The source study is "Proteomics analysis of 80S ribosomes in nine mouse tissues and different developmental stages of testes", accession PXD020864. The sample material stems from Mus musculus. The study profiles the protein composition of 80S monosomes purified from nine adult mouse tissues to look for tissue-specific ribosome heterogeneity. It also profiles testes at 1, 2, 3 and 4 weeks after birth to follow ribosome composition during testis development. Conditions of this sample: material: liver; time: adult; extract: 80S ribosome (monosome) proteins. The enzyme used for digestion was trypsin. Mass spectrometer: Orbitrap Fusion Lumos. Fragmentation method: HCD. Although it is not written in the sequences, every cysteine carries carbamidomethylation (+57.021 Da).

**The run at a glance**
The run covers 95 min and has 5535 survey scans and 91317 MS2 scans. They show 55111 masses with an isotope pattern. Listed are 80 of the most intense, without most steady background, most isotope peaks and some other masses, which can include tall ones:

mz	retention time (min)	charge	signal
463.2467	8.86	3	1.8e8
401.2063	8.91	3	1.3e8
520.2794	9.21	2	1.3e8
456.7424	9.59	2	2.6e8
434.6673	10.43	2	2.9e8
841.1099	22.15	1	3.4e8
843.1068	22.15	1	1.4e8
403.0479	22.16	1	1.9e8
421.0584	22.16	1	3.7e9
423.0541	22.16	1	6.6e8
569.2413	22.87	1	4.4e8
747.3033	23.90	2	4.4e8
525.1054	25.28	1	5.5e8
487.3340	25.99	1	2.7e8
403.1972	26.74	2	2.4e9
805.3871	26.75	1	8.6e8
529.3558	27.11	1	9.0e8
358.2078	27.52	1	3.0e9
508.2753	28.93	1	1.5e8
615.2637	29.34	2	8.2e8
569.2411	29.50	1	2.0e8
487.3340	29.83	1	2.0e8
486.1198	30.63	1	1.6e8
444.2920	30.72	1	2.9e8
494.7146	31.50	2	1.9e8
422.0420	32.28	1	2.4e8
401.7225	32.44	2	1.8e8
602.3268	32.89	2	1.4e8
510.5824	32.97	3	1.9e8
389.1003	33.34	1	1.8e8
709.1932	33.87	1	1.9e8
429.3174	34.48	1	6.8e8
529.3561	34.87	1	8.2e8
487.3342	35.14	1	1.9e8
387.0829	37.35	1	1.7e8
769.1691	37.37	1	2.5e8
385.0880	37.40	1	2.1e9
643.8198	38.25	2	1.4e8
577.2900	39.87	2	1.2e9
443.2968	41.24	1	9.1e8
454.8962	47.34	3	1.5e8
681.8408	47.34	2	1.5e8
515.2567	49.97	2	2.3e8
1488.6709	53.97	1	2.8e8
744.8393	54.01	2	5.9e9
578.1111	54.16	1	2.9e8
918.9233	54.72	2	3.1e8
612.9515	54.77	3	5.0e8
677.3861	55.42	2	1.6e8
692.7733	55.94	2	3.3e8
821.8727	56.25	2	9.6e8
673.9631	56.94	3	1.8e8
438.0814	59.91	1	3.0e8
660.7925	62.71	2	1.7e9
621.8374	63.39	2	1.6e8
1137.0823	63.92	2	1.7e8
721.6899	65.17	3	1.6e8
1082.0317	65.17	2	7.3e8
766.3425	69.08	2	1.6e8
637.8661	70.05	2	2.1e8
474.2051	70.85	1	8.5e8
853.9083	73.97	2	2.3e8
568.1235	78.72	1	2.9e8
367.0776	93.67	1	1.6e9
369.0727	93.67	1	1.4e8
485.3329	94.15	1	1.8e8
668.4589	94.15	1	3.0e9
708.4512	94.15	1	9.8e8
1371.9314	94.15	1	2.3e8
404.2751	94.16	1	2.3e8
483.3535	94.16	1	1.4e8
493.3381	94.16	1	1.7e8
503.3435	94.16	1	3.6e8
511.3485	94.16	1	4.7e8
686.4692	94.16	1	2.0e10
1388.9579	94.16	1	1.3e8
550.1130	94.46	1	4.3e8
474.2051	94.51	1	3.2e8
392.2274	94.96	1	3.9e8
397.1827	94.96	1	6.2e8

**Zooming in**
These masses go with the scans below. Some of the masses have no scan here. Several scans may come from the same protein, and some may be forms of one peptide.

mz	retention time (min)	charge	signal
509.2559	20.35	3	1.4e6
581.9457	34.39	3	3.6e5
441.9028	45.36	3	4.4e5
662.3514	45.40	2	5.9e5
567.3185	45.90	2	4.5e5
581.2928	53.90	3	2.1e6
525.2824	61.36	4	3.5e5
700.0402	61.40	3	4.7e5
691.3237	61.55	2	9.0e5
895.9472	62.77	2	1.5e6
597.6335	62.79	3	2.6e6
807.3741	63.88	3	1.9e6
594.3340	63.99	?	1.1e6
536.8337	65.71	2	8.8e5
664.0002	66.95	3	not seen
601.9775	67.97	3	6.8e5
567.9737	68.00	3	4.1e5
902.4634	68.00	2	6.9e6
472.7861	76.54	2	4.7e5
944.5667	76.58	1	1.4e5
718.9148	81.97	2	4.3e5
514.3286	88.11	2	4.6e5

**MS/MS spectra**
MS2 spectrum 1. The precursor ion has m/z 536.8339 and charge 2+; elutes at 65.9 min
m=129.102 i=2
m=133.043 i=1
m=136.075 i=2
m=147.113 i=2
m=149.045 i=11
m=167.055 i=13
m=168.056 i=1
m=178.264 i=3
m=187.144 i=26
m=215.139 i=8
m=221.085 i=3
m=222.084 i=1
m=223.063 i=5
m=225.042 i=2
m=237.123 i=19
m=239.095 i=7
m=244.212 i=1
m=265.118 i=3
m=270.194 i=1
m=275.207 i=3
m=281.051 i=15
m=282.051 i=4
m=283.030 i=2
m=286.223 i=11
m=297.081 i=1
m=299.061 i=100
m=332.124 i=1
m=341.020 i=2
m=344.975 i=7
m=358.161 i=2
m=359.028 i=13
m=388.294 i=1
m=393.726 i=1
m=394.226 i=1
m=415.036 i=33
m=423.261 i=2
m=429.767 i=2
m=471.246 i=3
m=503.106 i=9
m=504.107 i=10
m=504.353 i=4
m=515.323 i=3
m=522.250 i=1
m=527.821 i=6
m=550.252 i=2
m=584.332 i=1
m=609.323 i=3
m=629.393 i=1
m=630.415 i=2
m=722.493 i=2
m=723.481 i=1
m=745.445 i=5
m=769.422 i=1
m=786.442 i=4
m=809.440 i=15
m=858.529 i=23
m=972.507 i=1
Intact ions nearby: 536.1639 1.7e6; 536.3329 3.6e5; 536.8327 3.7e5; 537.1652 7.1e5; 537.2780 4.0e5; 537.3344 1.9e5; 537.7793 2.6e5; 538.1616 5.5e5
Peptide call: TILDELLKK (99%)
Source protein: UDP-glucuronosyltransferase (Ugt2b34, Q8K154)
Interpreted peaks: 147.113 y1 | 275.207 y2 | 388.294 y3 | 630.415 y5 | 745.445 y6 | 858.529 y7 | 429.767 y7^2 | 215.139 b2 | 129.102 y1-18 | 187.144 a2
Another precursor seems to contribute: TYSLADYLK [z=2] - 265.118 b2 | 423.261 y3 | 609.323 y5 | 809.440 y7 | 972.507 y8

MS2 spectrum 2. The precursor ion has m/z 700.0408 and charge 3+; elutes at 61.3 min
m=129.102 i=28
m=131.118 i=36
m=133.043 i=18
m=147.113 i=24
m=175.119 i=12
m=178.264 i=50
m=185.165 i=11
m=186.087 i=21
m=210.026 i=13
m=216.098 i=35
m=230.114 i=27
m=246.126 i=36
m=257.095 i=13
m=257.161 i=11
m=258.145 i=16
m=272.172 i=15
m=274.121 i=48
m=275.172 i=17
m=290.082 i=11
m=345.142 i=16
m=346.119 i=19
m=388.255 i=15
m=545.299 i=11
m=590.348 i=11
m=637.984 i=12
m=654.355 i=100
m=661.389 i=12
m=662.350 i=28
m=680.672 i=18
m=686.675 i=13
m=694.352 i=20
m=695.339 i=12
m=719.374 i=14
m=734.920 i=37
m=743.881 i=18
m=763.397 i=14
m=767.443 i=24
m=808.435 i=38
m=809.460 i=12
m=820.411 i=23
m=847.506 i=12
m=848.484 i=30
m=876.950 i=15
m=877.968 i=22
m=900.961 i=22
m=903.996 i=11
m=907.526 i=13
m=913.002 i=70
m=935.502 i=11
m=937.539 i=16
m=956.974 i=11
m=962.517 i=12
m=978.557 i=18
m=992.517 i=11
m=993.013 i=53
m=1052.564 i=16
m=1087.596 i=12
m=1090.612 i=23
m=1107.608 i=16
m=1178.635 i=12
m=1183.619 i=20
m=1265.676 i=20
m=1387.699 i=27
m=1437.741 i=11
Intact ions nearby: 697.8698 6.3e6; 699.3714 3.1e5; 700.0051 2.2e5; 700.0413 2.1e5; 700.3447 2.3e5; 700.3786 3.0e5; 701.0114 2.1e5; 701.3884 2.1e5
Peptide call: LCENIAGHLKDAQLFIQK (99%)
Source protein: Catalase (Cat, P24270)
Interpreted peaks: 147.113 y1 | 275.172 y2 | 388.255 y3 | 847.506 y7 | 962.517 y8 | 1090.612 y9 | 734.920 y13^2 | 848.484 y15^2 | 913.002 y16^2 | 993.013 y17^2 | 662.350 y17^3 | 274.121 b2 | 129.102 y1-18 | 257.161 y2-18 | 258.145 y2-17 | 903.996 y16-18^2 | 246.126 a2 | 133.043 imm C(cam)
Another precursor seems to contribute: ANCIDSTASAEAVFASEVKK [z=3] - 186.087 b2 | 346.119 b3 | 590.348 y5 | 661.389 y6 | 907.526 y8 | 978.557 y9 | 1107.608 y10 | 1178.635 y11 | 1265.676 y12

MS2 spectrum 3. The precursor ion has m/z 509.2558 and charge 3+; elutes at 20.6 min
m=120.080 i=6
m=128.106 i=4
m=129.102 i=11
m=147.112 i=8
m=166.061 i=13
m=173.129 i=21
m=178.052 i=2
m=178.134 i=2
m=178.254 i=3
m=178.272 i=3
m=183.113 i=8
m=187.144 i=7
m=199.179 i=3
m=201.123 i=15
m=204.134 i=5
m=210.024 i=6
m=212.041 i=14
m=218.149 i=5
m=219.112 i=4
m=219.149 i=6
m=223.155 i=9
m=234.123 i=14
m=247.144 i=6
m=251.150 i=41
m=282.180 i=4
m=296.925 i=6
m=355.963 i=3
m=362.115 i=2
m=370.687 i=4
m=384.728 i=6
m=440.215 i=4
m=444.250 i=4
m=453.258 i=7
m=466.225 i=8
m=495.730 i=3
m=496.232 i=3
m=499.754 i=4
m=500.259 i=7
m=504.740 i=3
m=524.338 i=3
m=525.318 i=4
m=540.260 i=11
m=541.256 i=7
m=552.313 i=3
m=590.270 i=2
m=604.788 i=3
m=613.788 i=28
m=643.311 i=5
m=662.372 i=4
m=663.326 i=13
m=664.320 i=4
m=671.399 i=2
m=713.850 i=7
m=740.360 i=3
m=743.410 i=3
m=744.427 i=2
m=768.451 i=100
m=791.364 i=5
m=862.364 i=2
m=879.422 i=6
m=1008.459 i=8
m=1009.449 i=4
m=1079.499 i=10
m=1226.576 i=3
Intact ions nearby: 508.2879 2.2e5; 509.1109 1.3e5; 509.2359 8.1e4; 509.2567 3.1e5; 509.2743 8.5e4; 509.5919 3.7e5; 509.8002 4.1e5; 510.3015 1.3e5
Peptide call: VTVFAEGCHGHLAK (99%)
Source protein: Electron transfer flavoprotein-ubiquinone oxidoreductase, mitochondrial (Etfdh, Q921G7)
Interpreted peaks: 147.112 y1 | 218.149 y2 | 525.318 y5 | 662.372 y6 | 879.422 y8 | 440.215 y8^2 | 1008.459 y9 | 504.740 y9^2 | 1079.499 y10 | 540.260 y10^2 | 1226.576 y11 | 613.788 y11^2 | 663.326 y12^2 | 713.850 y13^2 | 201.123 b2 | 129.102 y1-18 | 495.730 y9-18^2 | 496.232 y9-17^2 | 604.788 y11-18^2 | 183.113 b2-18 | 282.180 b3-18 | 173.129 a2 | 120.080 imm F

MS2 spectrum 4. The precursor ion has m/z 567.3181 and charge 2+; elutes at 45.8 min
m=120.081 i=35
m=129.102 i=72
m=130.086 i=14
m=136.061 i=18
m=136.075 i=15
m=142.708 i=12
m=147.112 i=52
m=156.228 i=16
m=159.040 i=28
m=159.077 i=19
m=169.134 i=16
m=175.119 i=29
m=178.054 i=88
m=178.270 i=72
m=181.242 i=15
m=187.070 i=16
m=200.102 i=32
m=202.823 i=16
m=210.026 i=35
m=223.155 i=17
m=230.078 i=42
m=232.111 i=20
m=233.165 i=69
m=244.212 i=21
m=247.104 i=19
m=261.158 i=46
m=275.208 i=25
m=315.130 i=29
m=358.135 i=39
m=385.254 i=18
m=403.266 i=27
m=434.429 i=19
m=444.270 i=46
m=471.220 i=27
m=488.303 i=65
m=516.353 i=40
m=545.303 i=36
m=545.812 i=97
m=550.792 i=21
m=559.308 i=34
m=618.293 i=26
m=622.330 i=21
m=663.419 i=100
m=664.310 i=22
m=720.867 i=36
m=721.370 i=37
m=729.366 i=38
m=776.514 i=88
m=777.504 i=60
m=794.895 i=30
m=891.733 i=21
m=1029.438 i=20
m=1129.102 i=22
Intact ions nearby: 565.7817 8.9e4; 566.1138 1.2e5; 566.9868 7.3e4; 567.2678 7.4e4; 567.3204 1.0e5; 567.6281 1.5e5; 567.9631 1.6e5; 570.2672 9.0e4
Peptide call: [Carbamyl]-DAQLFIQKK (90%)
Source protein: Catalase (Cat, P24270)
Interpreted peaks: 147.112 y1 | 275.208 y2 | 403.266 y3 | 516.353 y4 | 663.419 y5 | 776.514 y6 | 488.303 y8^2 | 159.040 b1 | 230.078 b2 | 358.135 b3 | 471.220 b4 | 618.293 b5 | 129.102 y1-18 | 130.086 y1-17 | 385.254 y3-18 | 444.270 y7-17^2 | 120.081 imm F

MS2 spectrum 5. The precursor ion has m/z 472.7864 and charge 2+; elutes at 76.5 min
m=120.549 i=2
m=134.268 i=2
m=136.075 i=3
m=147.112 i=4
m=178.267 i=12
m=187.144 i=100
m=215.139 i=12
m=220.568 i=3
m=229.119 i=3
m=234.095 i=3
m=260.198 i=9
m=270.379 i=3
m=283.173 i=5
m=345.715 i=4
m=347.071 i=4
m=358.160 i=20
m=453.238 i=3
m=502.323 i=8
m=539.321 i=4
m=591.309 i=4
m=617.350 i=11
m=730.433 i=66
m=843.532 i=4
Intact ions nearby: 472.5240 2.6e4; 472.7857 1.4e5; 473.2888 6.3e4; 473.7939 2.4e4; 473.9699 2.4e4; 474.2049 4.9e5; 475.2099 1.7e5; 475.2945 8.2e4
Against scan 1, the neutral mass is about 128.09 Da lighter. Shared peaks include that scan's b2 and y1. Shifted by that mass: that scan's y3 to 260.198 (y2 here), y5 to 502.323 (y4 here), y6 to 617.350 (y5 here), y7 to 730.433 (y6 here).
Peptide call: TILDELLK (99%)
Source protein: UDP-glucuronosyltransferase (Ugt2b34, Q8K154)
Interpreted peaks: 147.112 y1 | 260.198 y2 | 502.323 y4 | 617.350 y5 | 730.433 y6 | 215.139 b2 | 187.144 a2 | 229.119 LD internal | 358.160 LDE internal

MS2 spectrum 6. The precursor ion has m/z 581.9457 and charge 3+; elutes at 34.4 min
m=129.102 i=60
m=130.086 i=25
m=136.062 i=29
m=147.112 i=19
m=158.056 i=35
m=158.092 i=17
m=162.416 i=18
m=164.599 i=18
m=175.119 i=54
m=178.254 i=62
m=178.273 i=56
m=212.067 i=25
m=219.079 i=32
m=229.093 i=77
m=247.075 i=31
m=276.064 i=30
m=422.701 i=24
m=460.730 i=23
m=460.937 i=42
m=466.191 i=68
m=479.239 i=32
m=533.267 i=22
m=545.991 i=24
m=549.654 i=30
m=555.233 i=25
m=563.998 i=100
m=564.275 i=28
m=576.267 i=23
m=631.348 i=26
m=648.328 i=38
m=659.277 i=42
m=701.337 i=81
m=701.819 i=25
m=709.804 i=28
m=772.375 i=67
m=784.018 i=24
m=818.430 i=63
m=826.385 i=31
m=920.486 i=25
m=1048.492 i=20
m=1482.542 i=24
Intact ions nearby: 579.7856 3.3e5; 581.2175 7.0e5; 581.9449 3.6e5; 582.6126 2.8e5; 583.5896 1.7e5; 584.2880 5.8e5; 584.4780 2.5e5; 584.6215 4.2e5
Peptide call: [Carbamyl]-NAIHTYTQAGSHMAAK (85%); alternatively something unlisted (15%)
Source protein: Catalase (Cat, P24270)
Interpreted peaks: 147.112 y1 | 701.337 y7 | 772.375 y8 | 158.056 b1 | 229.093 b2 | 479.239 b4 | 422.701 b7^2 | 129.102 y1-18 | 130.086 y1-17 | 212.067 b2-17 | 826.385 b7-18 | 576.267 prec-17^3

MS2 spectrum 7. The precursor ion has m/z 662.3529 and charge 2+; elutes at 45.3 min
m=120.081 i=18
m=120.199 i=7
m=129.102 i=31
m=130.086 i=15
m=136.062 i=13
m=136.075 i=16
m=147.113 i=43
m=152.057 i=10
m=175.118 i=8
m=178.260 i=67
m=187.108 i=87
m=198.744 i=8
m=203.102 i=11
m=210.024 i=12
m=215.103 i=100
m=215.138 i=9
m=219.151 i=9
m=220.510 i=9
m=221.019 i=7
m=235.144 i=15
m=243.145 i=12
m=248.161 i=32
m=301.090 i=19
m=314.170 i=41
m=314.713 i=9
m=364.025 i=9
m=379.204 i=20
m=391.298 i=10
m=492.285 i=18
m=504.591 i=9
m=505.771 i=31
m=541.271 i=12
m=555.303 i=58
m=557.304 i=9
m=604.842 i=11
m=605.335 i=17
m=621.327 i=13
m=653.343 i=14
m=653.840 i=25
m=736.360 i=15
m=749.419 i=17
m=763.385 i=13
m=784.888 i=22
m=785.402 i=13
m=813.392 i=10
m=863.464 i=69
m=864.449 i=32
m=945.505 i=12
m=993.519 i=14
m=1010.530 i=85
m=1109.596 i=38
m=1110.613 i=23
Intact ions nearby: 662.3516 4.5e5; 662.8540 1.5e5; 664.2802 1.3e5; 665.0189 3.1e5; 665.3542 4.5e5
Peptide call: DVVFNKELMTK (99%)
Source protein: UDP-glucuronosyltransferase (Ugt2b34, Q8K154)
Interpreted peaks: 147.113 y1 | 248.161 y2 | 379.204 y3 | 492.285 y4 | 621.327 y5 | 749.419 y6 | 863.464 y7 | 1010.530 y8 | 505.771 y8^2 | 1109.596 y9 | 555.303 y9^2 | 604.842 y10^2 | 215.103 b2 | 314.170 b3 | 945.505 b8 | 129.102 y1-18 | 130.086 y1-17 | 993.519 y8-17 | 187.108 a2 | 653.343 prec-18^2 | 653.840 prec-17^2 | 243.145 NK internal | 120.081 imm F

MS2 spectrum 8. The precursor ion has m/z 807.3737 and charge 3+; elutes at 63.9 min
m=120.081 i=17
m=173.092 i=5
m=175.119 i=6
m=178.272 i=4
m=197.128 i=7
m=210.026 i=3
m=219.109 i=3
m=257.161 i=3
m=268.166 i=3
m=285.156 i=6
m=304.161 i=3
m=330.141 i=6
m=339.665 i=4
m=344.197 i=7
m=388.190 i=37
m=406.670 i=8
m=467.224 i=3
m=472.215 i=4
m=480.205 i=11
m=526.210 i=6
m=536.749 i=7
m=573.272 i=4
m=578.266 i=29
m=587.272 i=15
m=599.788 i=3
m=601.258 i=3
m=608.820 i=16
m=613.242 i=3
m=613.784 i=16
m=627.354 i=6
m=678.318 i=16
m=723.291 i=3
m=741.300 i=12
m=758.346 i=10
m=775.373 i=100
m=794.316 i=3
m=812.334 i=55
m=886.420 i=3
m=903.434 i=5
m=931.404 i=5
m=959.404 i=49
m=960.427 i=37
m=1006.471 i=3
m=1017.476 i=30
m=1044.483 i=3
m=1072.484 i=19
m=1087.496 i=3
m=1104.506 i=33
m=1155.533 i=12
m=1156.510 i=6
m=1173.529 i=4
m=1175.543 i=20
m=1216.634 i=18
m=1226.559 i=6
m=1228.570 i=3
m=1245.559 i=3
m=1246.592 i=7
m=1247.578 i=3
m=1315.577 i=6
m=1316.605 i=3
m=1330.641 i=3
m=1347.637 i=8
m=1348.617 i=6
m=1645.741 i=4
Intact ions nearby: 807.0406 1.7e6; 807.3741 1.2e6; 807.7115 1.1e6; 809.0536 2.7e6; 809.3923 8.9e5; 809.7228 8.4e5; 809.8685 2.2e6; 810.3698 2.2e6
Peptide call: [Carbamyl]-MNHTSQAFITAASGGQPPNYER (65%); alternatively something unlisted (35%)
Source protein: Interferon-induced transmembrane protein 3 (Ifitm3, Q9CQW9), if the peptide is right
Interpreted peaks: 175.119 y1 | 304.161 y2 | 467.224 y3 | 678.318 y5 | 339.665 y5^2 | 775.373 y6 | 388.190 y6^2 | 903.434 y7 | 1017.476 y9 | 1104.506 y10 | 1175.543 y11 | 1246.592 y12 | 1347.637 y13 | 1245.559 b11 | 1316.605 b12 | 1645.741 b16 | 758.346 y6-17 | 472.215 y8-17^2 | 1228.570 y12-18 | 1156.510 b10-18 | 173.092 TA internal | 330.141 SGGQ internal | 601.258 PPNYE internal | 120.081 imm F

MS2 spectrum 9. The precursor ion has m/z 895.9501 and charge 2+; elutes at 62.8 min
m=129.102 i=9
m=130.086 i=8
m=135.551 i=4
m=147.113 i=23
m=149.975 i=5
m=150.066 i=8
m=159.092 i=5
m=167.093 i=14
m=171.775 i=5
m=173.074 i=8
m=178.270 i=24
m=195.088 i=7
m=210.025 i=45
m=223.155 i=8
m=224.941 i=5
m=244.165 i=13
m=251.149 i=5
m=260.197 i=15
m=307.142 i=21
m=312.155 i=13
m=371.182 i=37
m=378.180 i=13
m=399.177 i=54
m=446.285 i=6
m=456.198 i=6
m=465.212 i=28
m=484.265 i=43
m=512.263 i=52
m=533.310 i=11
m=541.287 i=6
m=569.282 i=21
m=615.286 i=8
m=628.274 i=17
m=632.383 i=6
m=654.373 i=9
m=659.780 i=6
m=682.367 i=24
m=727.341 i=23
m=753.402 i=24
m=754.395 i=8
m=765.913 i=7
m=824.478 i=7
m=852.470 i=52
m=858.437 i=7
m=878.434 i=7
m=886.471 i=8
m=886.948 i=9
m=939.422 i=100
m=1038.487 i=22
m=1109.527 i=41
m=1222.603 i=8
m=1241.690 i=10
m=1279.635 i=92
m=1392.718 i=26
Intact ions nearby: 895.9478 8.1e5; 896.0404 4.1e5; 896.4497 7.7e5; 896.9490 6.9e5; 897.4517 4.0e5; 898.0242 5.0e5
Peptide call: GFGHIGIAVPDVYSACK (99%)
Source protein: Lactoylglutathione lyase (Glo1, Q9CPU0)
Interpreted peaks: 147.113 y1 | 307.142 y2 | 378.180 y3 | 465.212 y4 | 628.274 y5 | 727.341 y6 | 939.422 y8 | 1038.487 y9 | 1109.527 y10 | 1222.603 y11 | 1279.635 y12 | 1392.718 y13 | 399.177 b4 | 512.263 b5 | 569.282 b6 | 682.367 b7 | 753.402 b8 | 852.470 b9 | 129.102 y1-18 | 130.086 y1-17 | 858.437 y16-18^2 | 371.182 a4 | 484.265 a5 | 541.287 a6 | 654.373 a7 | 824.478 a9 | 886.948 prec-18^2 | 167.093 GH-28 internal | 195.088 GH internal | 223.155 HI-28 internal | 251.149 HI internal | 312.155 VPD internal

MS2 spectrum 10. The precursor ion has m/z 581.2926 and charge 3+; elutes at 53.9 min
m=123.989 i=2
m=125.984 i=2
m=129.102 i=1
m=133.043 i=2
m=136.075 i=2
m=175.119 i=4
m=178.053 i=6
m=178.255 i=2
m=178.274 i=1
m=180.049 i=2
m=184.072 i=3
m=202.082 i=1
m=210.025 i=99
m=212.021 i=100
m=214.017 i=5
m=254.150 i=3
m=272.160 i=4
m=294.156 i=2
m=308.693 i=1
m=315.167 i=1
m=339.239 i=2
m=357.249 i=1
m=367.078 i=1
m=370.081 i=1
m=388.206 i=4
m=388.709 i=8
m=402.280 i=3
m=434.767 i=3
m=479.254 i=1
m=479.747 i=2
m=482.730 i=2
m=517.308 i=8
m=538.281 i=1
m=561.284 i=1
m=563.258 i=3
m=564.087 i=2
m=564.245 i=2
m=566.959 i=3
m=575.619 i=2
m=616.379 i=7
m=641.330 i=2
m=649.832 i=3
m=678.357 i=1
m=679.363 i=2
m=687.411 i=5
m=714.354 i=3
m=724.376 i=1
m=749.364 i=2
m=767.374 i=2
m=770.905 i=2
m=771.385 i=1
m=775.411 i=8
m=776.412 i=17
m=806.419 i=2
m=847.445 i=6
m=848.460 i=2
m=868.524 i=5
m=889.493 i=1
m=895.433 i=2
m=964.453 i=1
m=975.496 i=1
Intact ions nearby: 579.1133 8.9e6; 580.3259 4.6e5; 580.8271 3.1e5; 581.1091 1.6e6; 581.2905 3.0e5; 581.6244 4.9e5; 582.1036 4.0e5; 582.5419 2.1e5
Peptide call: [Carbamyl]-SALEHSVQCAVDVKR (90%)
Source protein: Catalase (Cat, P24270)
Interpreted peaks: 175.119 y1 | 402.280 y3 | 517.308 y4 | 616.379 y5 | 308.693 y5^2 | 687.411 y6 | 847.445 y7 | 975.496 y8 | 649.832 y11^2 | 714.354 y12^2 | 770.905 y13^2 | 806.419 y14^2 | 202.082 b2 | 315.167 b3 | 767.374 b7 | 895.433 b8 | 479.254 y8-18^2 | 479.747 y8-17^2 | 641.330 y11-17^2 | 184.072 b2-18 | 563.258 b5-18 | 749.364 b7-18 | 575.619 prec-17^3 | 133.043 imm C(cam)

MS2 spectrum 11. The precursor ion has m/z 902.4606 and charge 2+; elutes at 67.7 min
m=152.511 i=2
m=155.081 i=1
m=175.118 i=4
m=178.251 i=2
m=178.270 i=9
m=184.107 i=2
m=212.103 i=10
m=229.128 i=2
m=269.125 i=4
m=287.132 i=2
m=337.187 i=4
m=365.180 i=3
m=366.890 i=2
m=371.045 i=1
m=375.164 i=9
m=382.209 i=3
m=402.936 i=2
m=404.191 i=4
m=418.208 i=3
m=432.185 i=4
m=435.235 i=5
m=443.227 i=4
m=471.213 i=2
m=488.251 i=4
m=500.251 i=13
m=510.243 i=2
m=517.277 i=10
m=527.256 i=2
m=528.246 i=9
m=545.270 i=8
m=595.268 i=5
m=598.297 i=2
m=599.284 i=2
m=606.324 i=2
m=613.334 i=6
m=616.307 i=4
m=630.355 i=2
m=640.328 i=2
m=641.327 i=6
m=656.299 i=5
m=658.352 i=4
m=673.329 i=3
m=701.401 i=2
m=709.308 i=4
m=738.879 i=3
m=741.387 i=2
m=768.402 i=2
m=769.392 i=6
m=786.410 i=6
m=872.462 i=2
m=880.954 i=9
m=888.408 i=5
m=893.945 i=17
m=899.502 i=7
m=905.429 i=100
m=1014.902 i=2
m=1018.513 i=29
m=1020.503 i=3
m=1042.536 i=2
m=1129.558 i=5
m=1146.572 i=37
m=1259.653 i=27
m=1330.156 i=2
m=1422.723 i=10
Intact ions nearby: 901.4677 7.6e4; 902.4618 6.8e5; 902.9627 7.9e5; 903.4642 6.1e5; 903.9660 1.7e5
Peptide call: LGPNYLQIPVNCPYR (99%)
Source protein: Catalase (Cat, P24270)
Interpreted peaks: 175.118 y1 | 435.235 y3 | 595.268 y4 | 709.308 y5 | 905.429 y7 | 1018.513 y8 | 1146.572 y9 | 1259.653 y10 | 1422.723 y11 | 382.209 b4 | 545.270 b5 | 658.352 b6 | 786.410 b7 | 899.502 b8 | 418.208 y3-17 | 888.408 y7-17 | 1129.558 y9-17 | 365.180 b4-17 | 527.256 b5-18 | 528.246 b5-17 | 641.327 b6-17 | 768.402 b7-18 | 769.392 b7-17 | 517.277 a5 | 893.945 prec-17^2 | 155.081 GP internal | 184.107 PN-28 internal | 212.103 PN internal | 269.125 GPN internal | 375.164 PNY internal | 432.185 GPNY internal | 488.251 PNYL internal | 616.307 PNYLQ internal

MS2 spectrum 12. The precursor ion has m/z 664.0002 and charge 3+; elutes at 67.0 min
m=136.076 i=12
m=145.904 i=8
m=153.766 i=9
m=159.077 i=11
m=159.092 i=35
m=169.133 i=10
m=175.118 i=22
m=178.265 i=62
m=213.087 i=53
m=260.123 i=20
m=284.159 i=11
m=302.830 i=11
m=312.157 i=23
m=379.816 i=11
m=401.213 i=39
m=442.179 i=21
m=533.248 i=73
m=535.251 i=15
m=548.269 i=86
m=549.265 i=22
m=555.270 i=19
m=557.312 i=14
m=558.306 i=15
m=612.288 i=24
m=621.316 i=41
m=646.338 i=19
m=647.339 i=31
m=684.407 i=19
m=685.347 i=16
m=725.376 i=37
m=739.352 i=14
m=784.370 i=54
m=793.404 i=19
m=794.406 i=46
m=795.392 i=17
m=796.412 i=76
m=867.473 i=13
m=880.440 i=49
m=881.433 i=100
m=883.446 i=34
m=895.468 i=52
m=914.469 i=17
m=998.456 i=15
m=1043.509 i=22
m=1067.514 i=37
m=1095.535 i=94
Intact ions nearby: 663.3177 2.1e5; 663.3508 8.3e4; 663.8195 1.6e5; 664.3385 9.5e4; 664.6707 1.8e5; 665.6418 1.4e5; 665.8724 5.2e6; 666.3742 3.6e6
Peptide call: [Carbamyl]-GFGHIGIAVPDVYSACKR (75%); alternatively something unlisted (25%)
Source protein: Lactoylglutathione lyase (Glo1, Q9CPU0), if the peptide is right
Interpreted peaks: 175.118 y1 | 621.316 y5 | 784.370 y6 | 883.446 y7 | 998.456 y8 | 1095.535 y9 | 548.269 y9^2 | 442.179 b4 | 555.270 b5 | 612.288 b6 | 725.376 b7 | 796.412 b8 | 895.468 b9 | 685.347 b13^2 | 159.077 SA internal | 213.087 PD internal | 312.157 VPD internal | 136.076 imm Y

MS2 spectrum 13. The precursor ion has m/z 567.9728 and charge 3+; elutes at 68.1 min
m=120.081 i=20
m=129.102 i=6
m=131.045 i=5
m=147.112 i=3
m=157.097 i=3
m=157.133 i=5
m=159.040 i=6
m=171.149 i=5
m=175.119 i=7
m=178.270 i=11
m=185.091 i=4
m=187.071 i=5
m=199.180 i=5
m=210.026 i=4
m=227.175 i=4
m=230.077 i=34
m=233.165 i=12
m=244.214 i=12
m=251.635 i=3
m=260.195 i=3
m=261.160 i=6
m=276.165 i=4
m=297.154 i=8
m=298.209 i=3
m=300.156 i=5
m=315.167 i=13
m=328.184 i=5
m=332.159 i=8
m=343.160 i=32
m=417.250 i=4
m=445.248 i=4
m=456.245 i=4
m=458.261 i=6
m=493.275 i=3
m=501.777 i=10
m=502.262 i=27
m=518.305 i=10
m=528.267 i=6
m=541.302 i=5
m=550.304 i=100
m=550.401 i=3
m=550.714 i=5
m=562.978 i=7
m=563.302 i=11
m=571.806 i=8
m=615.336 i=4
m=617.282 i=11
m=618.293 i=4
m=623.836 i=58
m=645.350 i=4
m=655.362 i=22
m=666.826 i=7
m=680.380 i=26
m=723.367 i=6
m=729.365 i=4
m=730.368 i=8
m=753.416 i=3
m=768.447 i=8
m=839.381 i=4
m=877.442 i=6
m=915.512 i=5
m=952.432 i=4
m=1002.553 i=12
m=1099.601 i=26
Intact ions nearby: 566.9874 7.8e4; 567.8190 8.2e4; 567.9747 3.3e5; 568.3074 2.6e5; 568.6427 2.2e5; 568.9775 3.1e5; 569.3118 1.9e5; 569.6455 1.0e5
Peptide call: [Carbamyl]-DAILFPSFIHSQKR (45%); alternatively [Carbamyl]-DALLFPSFIHSQKR (45%)
These differ only by I and L, which have the same mass.
Source protein: Catalase (Cat, P24270)
Interpreted peaks under the best match: 175.119 y1 | 518.305 y4 | 655.362 y5 | 328.184 y5^2 | 768.447 y6 | 915.512 y7 | 458.261 y7^2 | 1002.553 y8 | 501.777 y8^2 | 1099.601 y9 | 550.304 y9^2 | 623.836 y10^2 | 680.380 y11^2 | 159.040 b1 | 230.077 b2 | 343.160 b3 | 456.245 b4 | 541.302 y9-18^2 | 131.045 a1 | 315.167 a3 | 157.097 PS-28 internal | 185.091 PS internal | 199.180 IL-28 internal | 227.175 IL internal | 233.165 LF-28 internal | 261.160 LF internal | 332.159 FPS internal | 120.081 imm F

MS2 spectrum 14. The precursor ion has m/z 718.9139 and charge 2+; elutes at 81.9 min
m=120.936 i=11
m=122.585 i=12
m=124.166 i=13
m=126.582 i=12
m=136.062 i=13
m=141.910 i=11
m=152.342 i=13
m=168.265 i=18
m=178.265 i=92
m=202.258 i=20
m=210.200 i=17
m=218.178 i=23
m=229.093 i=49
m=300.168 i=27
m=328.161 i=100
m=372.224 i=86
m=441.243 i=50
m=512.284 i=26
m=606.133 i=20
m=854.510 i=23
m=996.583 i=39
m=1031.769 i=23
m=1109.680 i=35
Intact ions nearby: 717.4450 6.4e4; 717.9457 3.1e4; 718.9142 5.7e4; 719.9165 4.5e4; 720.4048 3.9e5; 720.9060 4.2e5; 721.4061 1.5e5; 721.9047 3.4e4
Peptide call: [Carbamyl]-ANVIAAGLAQIPQK (40%); alternatively something unlisted (60%)
Source protein: UDP-glucuronosyltransferase (Ugt2b34, Q8K154), if the peptide is right
Interpreted peaks: 372.224 y3 | 854.510 y8 | 996.583 y10 | 229.093 b2 | 328.161 b3 | 441.243 b4 | 512.284 b5 | 300.168 a3

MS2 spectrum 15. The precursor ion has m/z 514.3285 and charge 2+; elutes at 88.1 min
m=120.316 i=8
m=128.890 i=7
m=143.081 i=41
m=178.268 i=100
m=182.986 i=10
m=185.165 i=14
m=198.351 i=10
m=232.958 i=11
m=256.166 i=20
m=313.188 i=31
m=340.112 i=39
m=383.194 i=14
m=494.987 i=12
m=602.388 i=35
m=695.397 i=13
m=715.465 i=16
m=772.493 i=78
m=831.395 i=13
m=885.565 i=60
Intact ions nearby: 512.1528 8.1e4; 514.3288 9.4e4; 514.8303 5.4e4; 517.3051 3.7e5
Peptide call: [Carbamyl]-VLGLTLLQK (85%); alternatively something unlisted (15%)
Source protein: Lactoylglutathione lyase (Glo1, Q9CPU0)
Interpreted peaks: 602.388 y5 | 715.465 y6 | 772.493 y7 | 885.565 y8 | 143.081 b1 | 256.166 b2 | 313.188 b3

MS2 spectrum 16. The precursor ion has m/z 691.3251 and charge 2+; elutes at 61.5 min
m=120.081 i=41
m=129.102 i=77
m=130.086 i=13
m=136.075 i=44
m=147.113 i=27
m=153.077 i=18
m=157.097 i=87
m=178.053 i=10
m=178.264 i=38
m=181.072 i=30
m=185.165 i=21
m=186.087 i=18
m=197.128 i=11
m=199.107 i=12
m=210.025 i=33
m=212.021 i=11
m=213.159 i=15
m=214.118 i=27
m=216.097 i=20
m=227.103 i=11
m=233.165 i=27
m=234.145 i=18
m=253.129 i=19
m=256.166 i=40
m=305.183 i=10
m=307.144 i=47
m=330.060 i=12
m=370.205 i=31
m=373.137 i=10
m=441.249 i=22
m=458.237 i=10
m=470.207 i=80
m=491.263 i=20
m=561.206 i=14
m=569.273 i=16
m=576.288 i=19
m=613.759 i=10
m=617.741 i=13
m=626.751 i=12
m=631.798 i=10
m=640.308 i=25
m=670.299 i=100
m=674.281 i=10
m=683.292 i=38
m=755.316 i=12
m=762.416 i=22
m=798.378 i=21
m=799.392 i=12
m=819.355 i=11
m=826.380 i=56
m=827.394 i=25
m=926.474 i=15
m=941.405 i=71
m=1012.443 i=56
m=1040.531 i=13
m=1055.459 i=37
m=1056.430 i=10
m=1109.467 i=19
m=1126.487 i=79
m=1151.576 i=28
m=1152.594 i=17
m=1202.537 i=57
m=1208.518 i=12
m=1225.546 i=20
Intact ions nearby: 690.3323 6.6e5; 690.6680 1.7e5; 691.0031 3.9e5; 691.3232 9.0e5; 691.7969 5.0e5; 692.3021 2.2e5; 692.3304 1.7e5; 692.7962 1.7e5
Peptide call: [Carbamyl]-LVNADGEAVYCK (90%)
Source protein: Catalase (Cat, P24270)
Interpreted peaks: 147.113 y1 | 307.144 y2 | 470.207 y3 | 569.273 y4 | 640.308 y5 | 826.380 y7 | 941.405 y8 | 1012.443 y9 | 1126.487 y10 | 1225.546 y11 | 157.097 b1 | 256.166 b2 | 370.205 b3 | 441.249 b4 | 130.086 y1-17 | 1109.467 y10-17 | 1208.518 y11-17 | 129.102 a1 | 186.087 NA internal | 214.118 VN internal | 373.137 ADGE internal | 136.075 imm Y

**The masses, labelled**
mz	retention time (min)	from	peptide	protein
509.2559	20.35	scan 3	VTVFAEGCHGHLAK	Etfdh
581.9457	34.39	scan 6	[Carbamyl]-NAIHTYTQAGSHMAAK	Cat
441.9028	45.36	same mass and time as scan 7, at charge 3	DVVFNKELMTK	Ugt2b34
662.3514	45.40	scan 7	DVVFNKELMTK	Ugt2b34
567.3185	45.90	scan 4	[Carbamyl]-DAQLFIQKK	Cat
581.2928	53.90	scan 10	[Carbamyl]-SALEHSVQCAVDVKR	Cat
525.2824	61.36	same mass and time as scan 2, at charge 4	LCENIAGHLKDAQLFIQK	Cat
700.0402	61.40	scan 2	LCENIAGHLKDAQLFIQK	Cat
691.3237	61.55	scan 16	[Carbamyl]-LVNADGEAVYCK	Cat
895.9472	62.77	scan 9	GFGHIGIAVPDVYSACK	Glo1
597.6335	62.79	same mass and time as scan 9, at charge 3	GFGHIGIAVPDVYSACK	Glo1
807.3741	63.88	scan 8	[Carbamyl]-MNHTSQAFITAASGGQPPNYER (uncertain)	Ifitm3, if the peptide is right
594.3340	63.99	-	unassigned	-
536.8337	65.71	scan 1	TILDELLKK	Ugt2b34
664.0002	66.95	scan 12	[Carbamyl]-GFGHIGIAVPDVYSACKR (uncertain)	Glo1, if the peptide is right
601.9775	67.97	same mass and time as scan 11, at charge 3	LGPNYLQIPVNCPYR	Cat
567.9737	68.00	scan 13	[Carbamyl]-DAILFPSFIHSQKR (I or L uncertain)	Cat
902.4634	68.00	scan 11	LGPNYLQIPVNCPYR	Cat
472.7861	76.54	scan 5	TILDELLK	Ugt2b34
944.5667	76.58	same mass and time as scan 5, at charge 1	TILDELLK	Ugt2b34
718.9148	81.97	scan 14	[Carbamyl]-ANVIAAGLAQIPQK (only a guess)	Ugt2b34, if the peptide is right
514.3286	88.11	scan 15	[Carbamyl]-VLGLTLLQK	Glo1

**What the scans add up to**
- Scans 1, 5 and 7: 3 peptides of UDP-glucuronosyltransferase (Ugt2b34, Q8K154). These scans cover residues 43-51 and 132-142 of its 532 residues. Scan 14 may belong here too.
- Scans 2, 4, 6, 10, 11, 13 and 16: 7 peptides of Catalase (Cat, P24270). These scans cover residues 157-170, 222-233, 366-380, 417-431, 459-477 and 507-522 of its 527 residues.
- Scans 9 and 15: 2 peptides of Lactoylglutathione lyase (Glo1, Q9CPU0). These scans cover residues 52-60 and 124-140 of its 184 residues. Scan 12 may belong here too.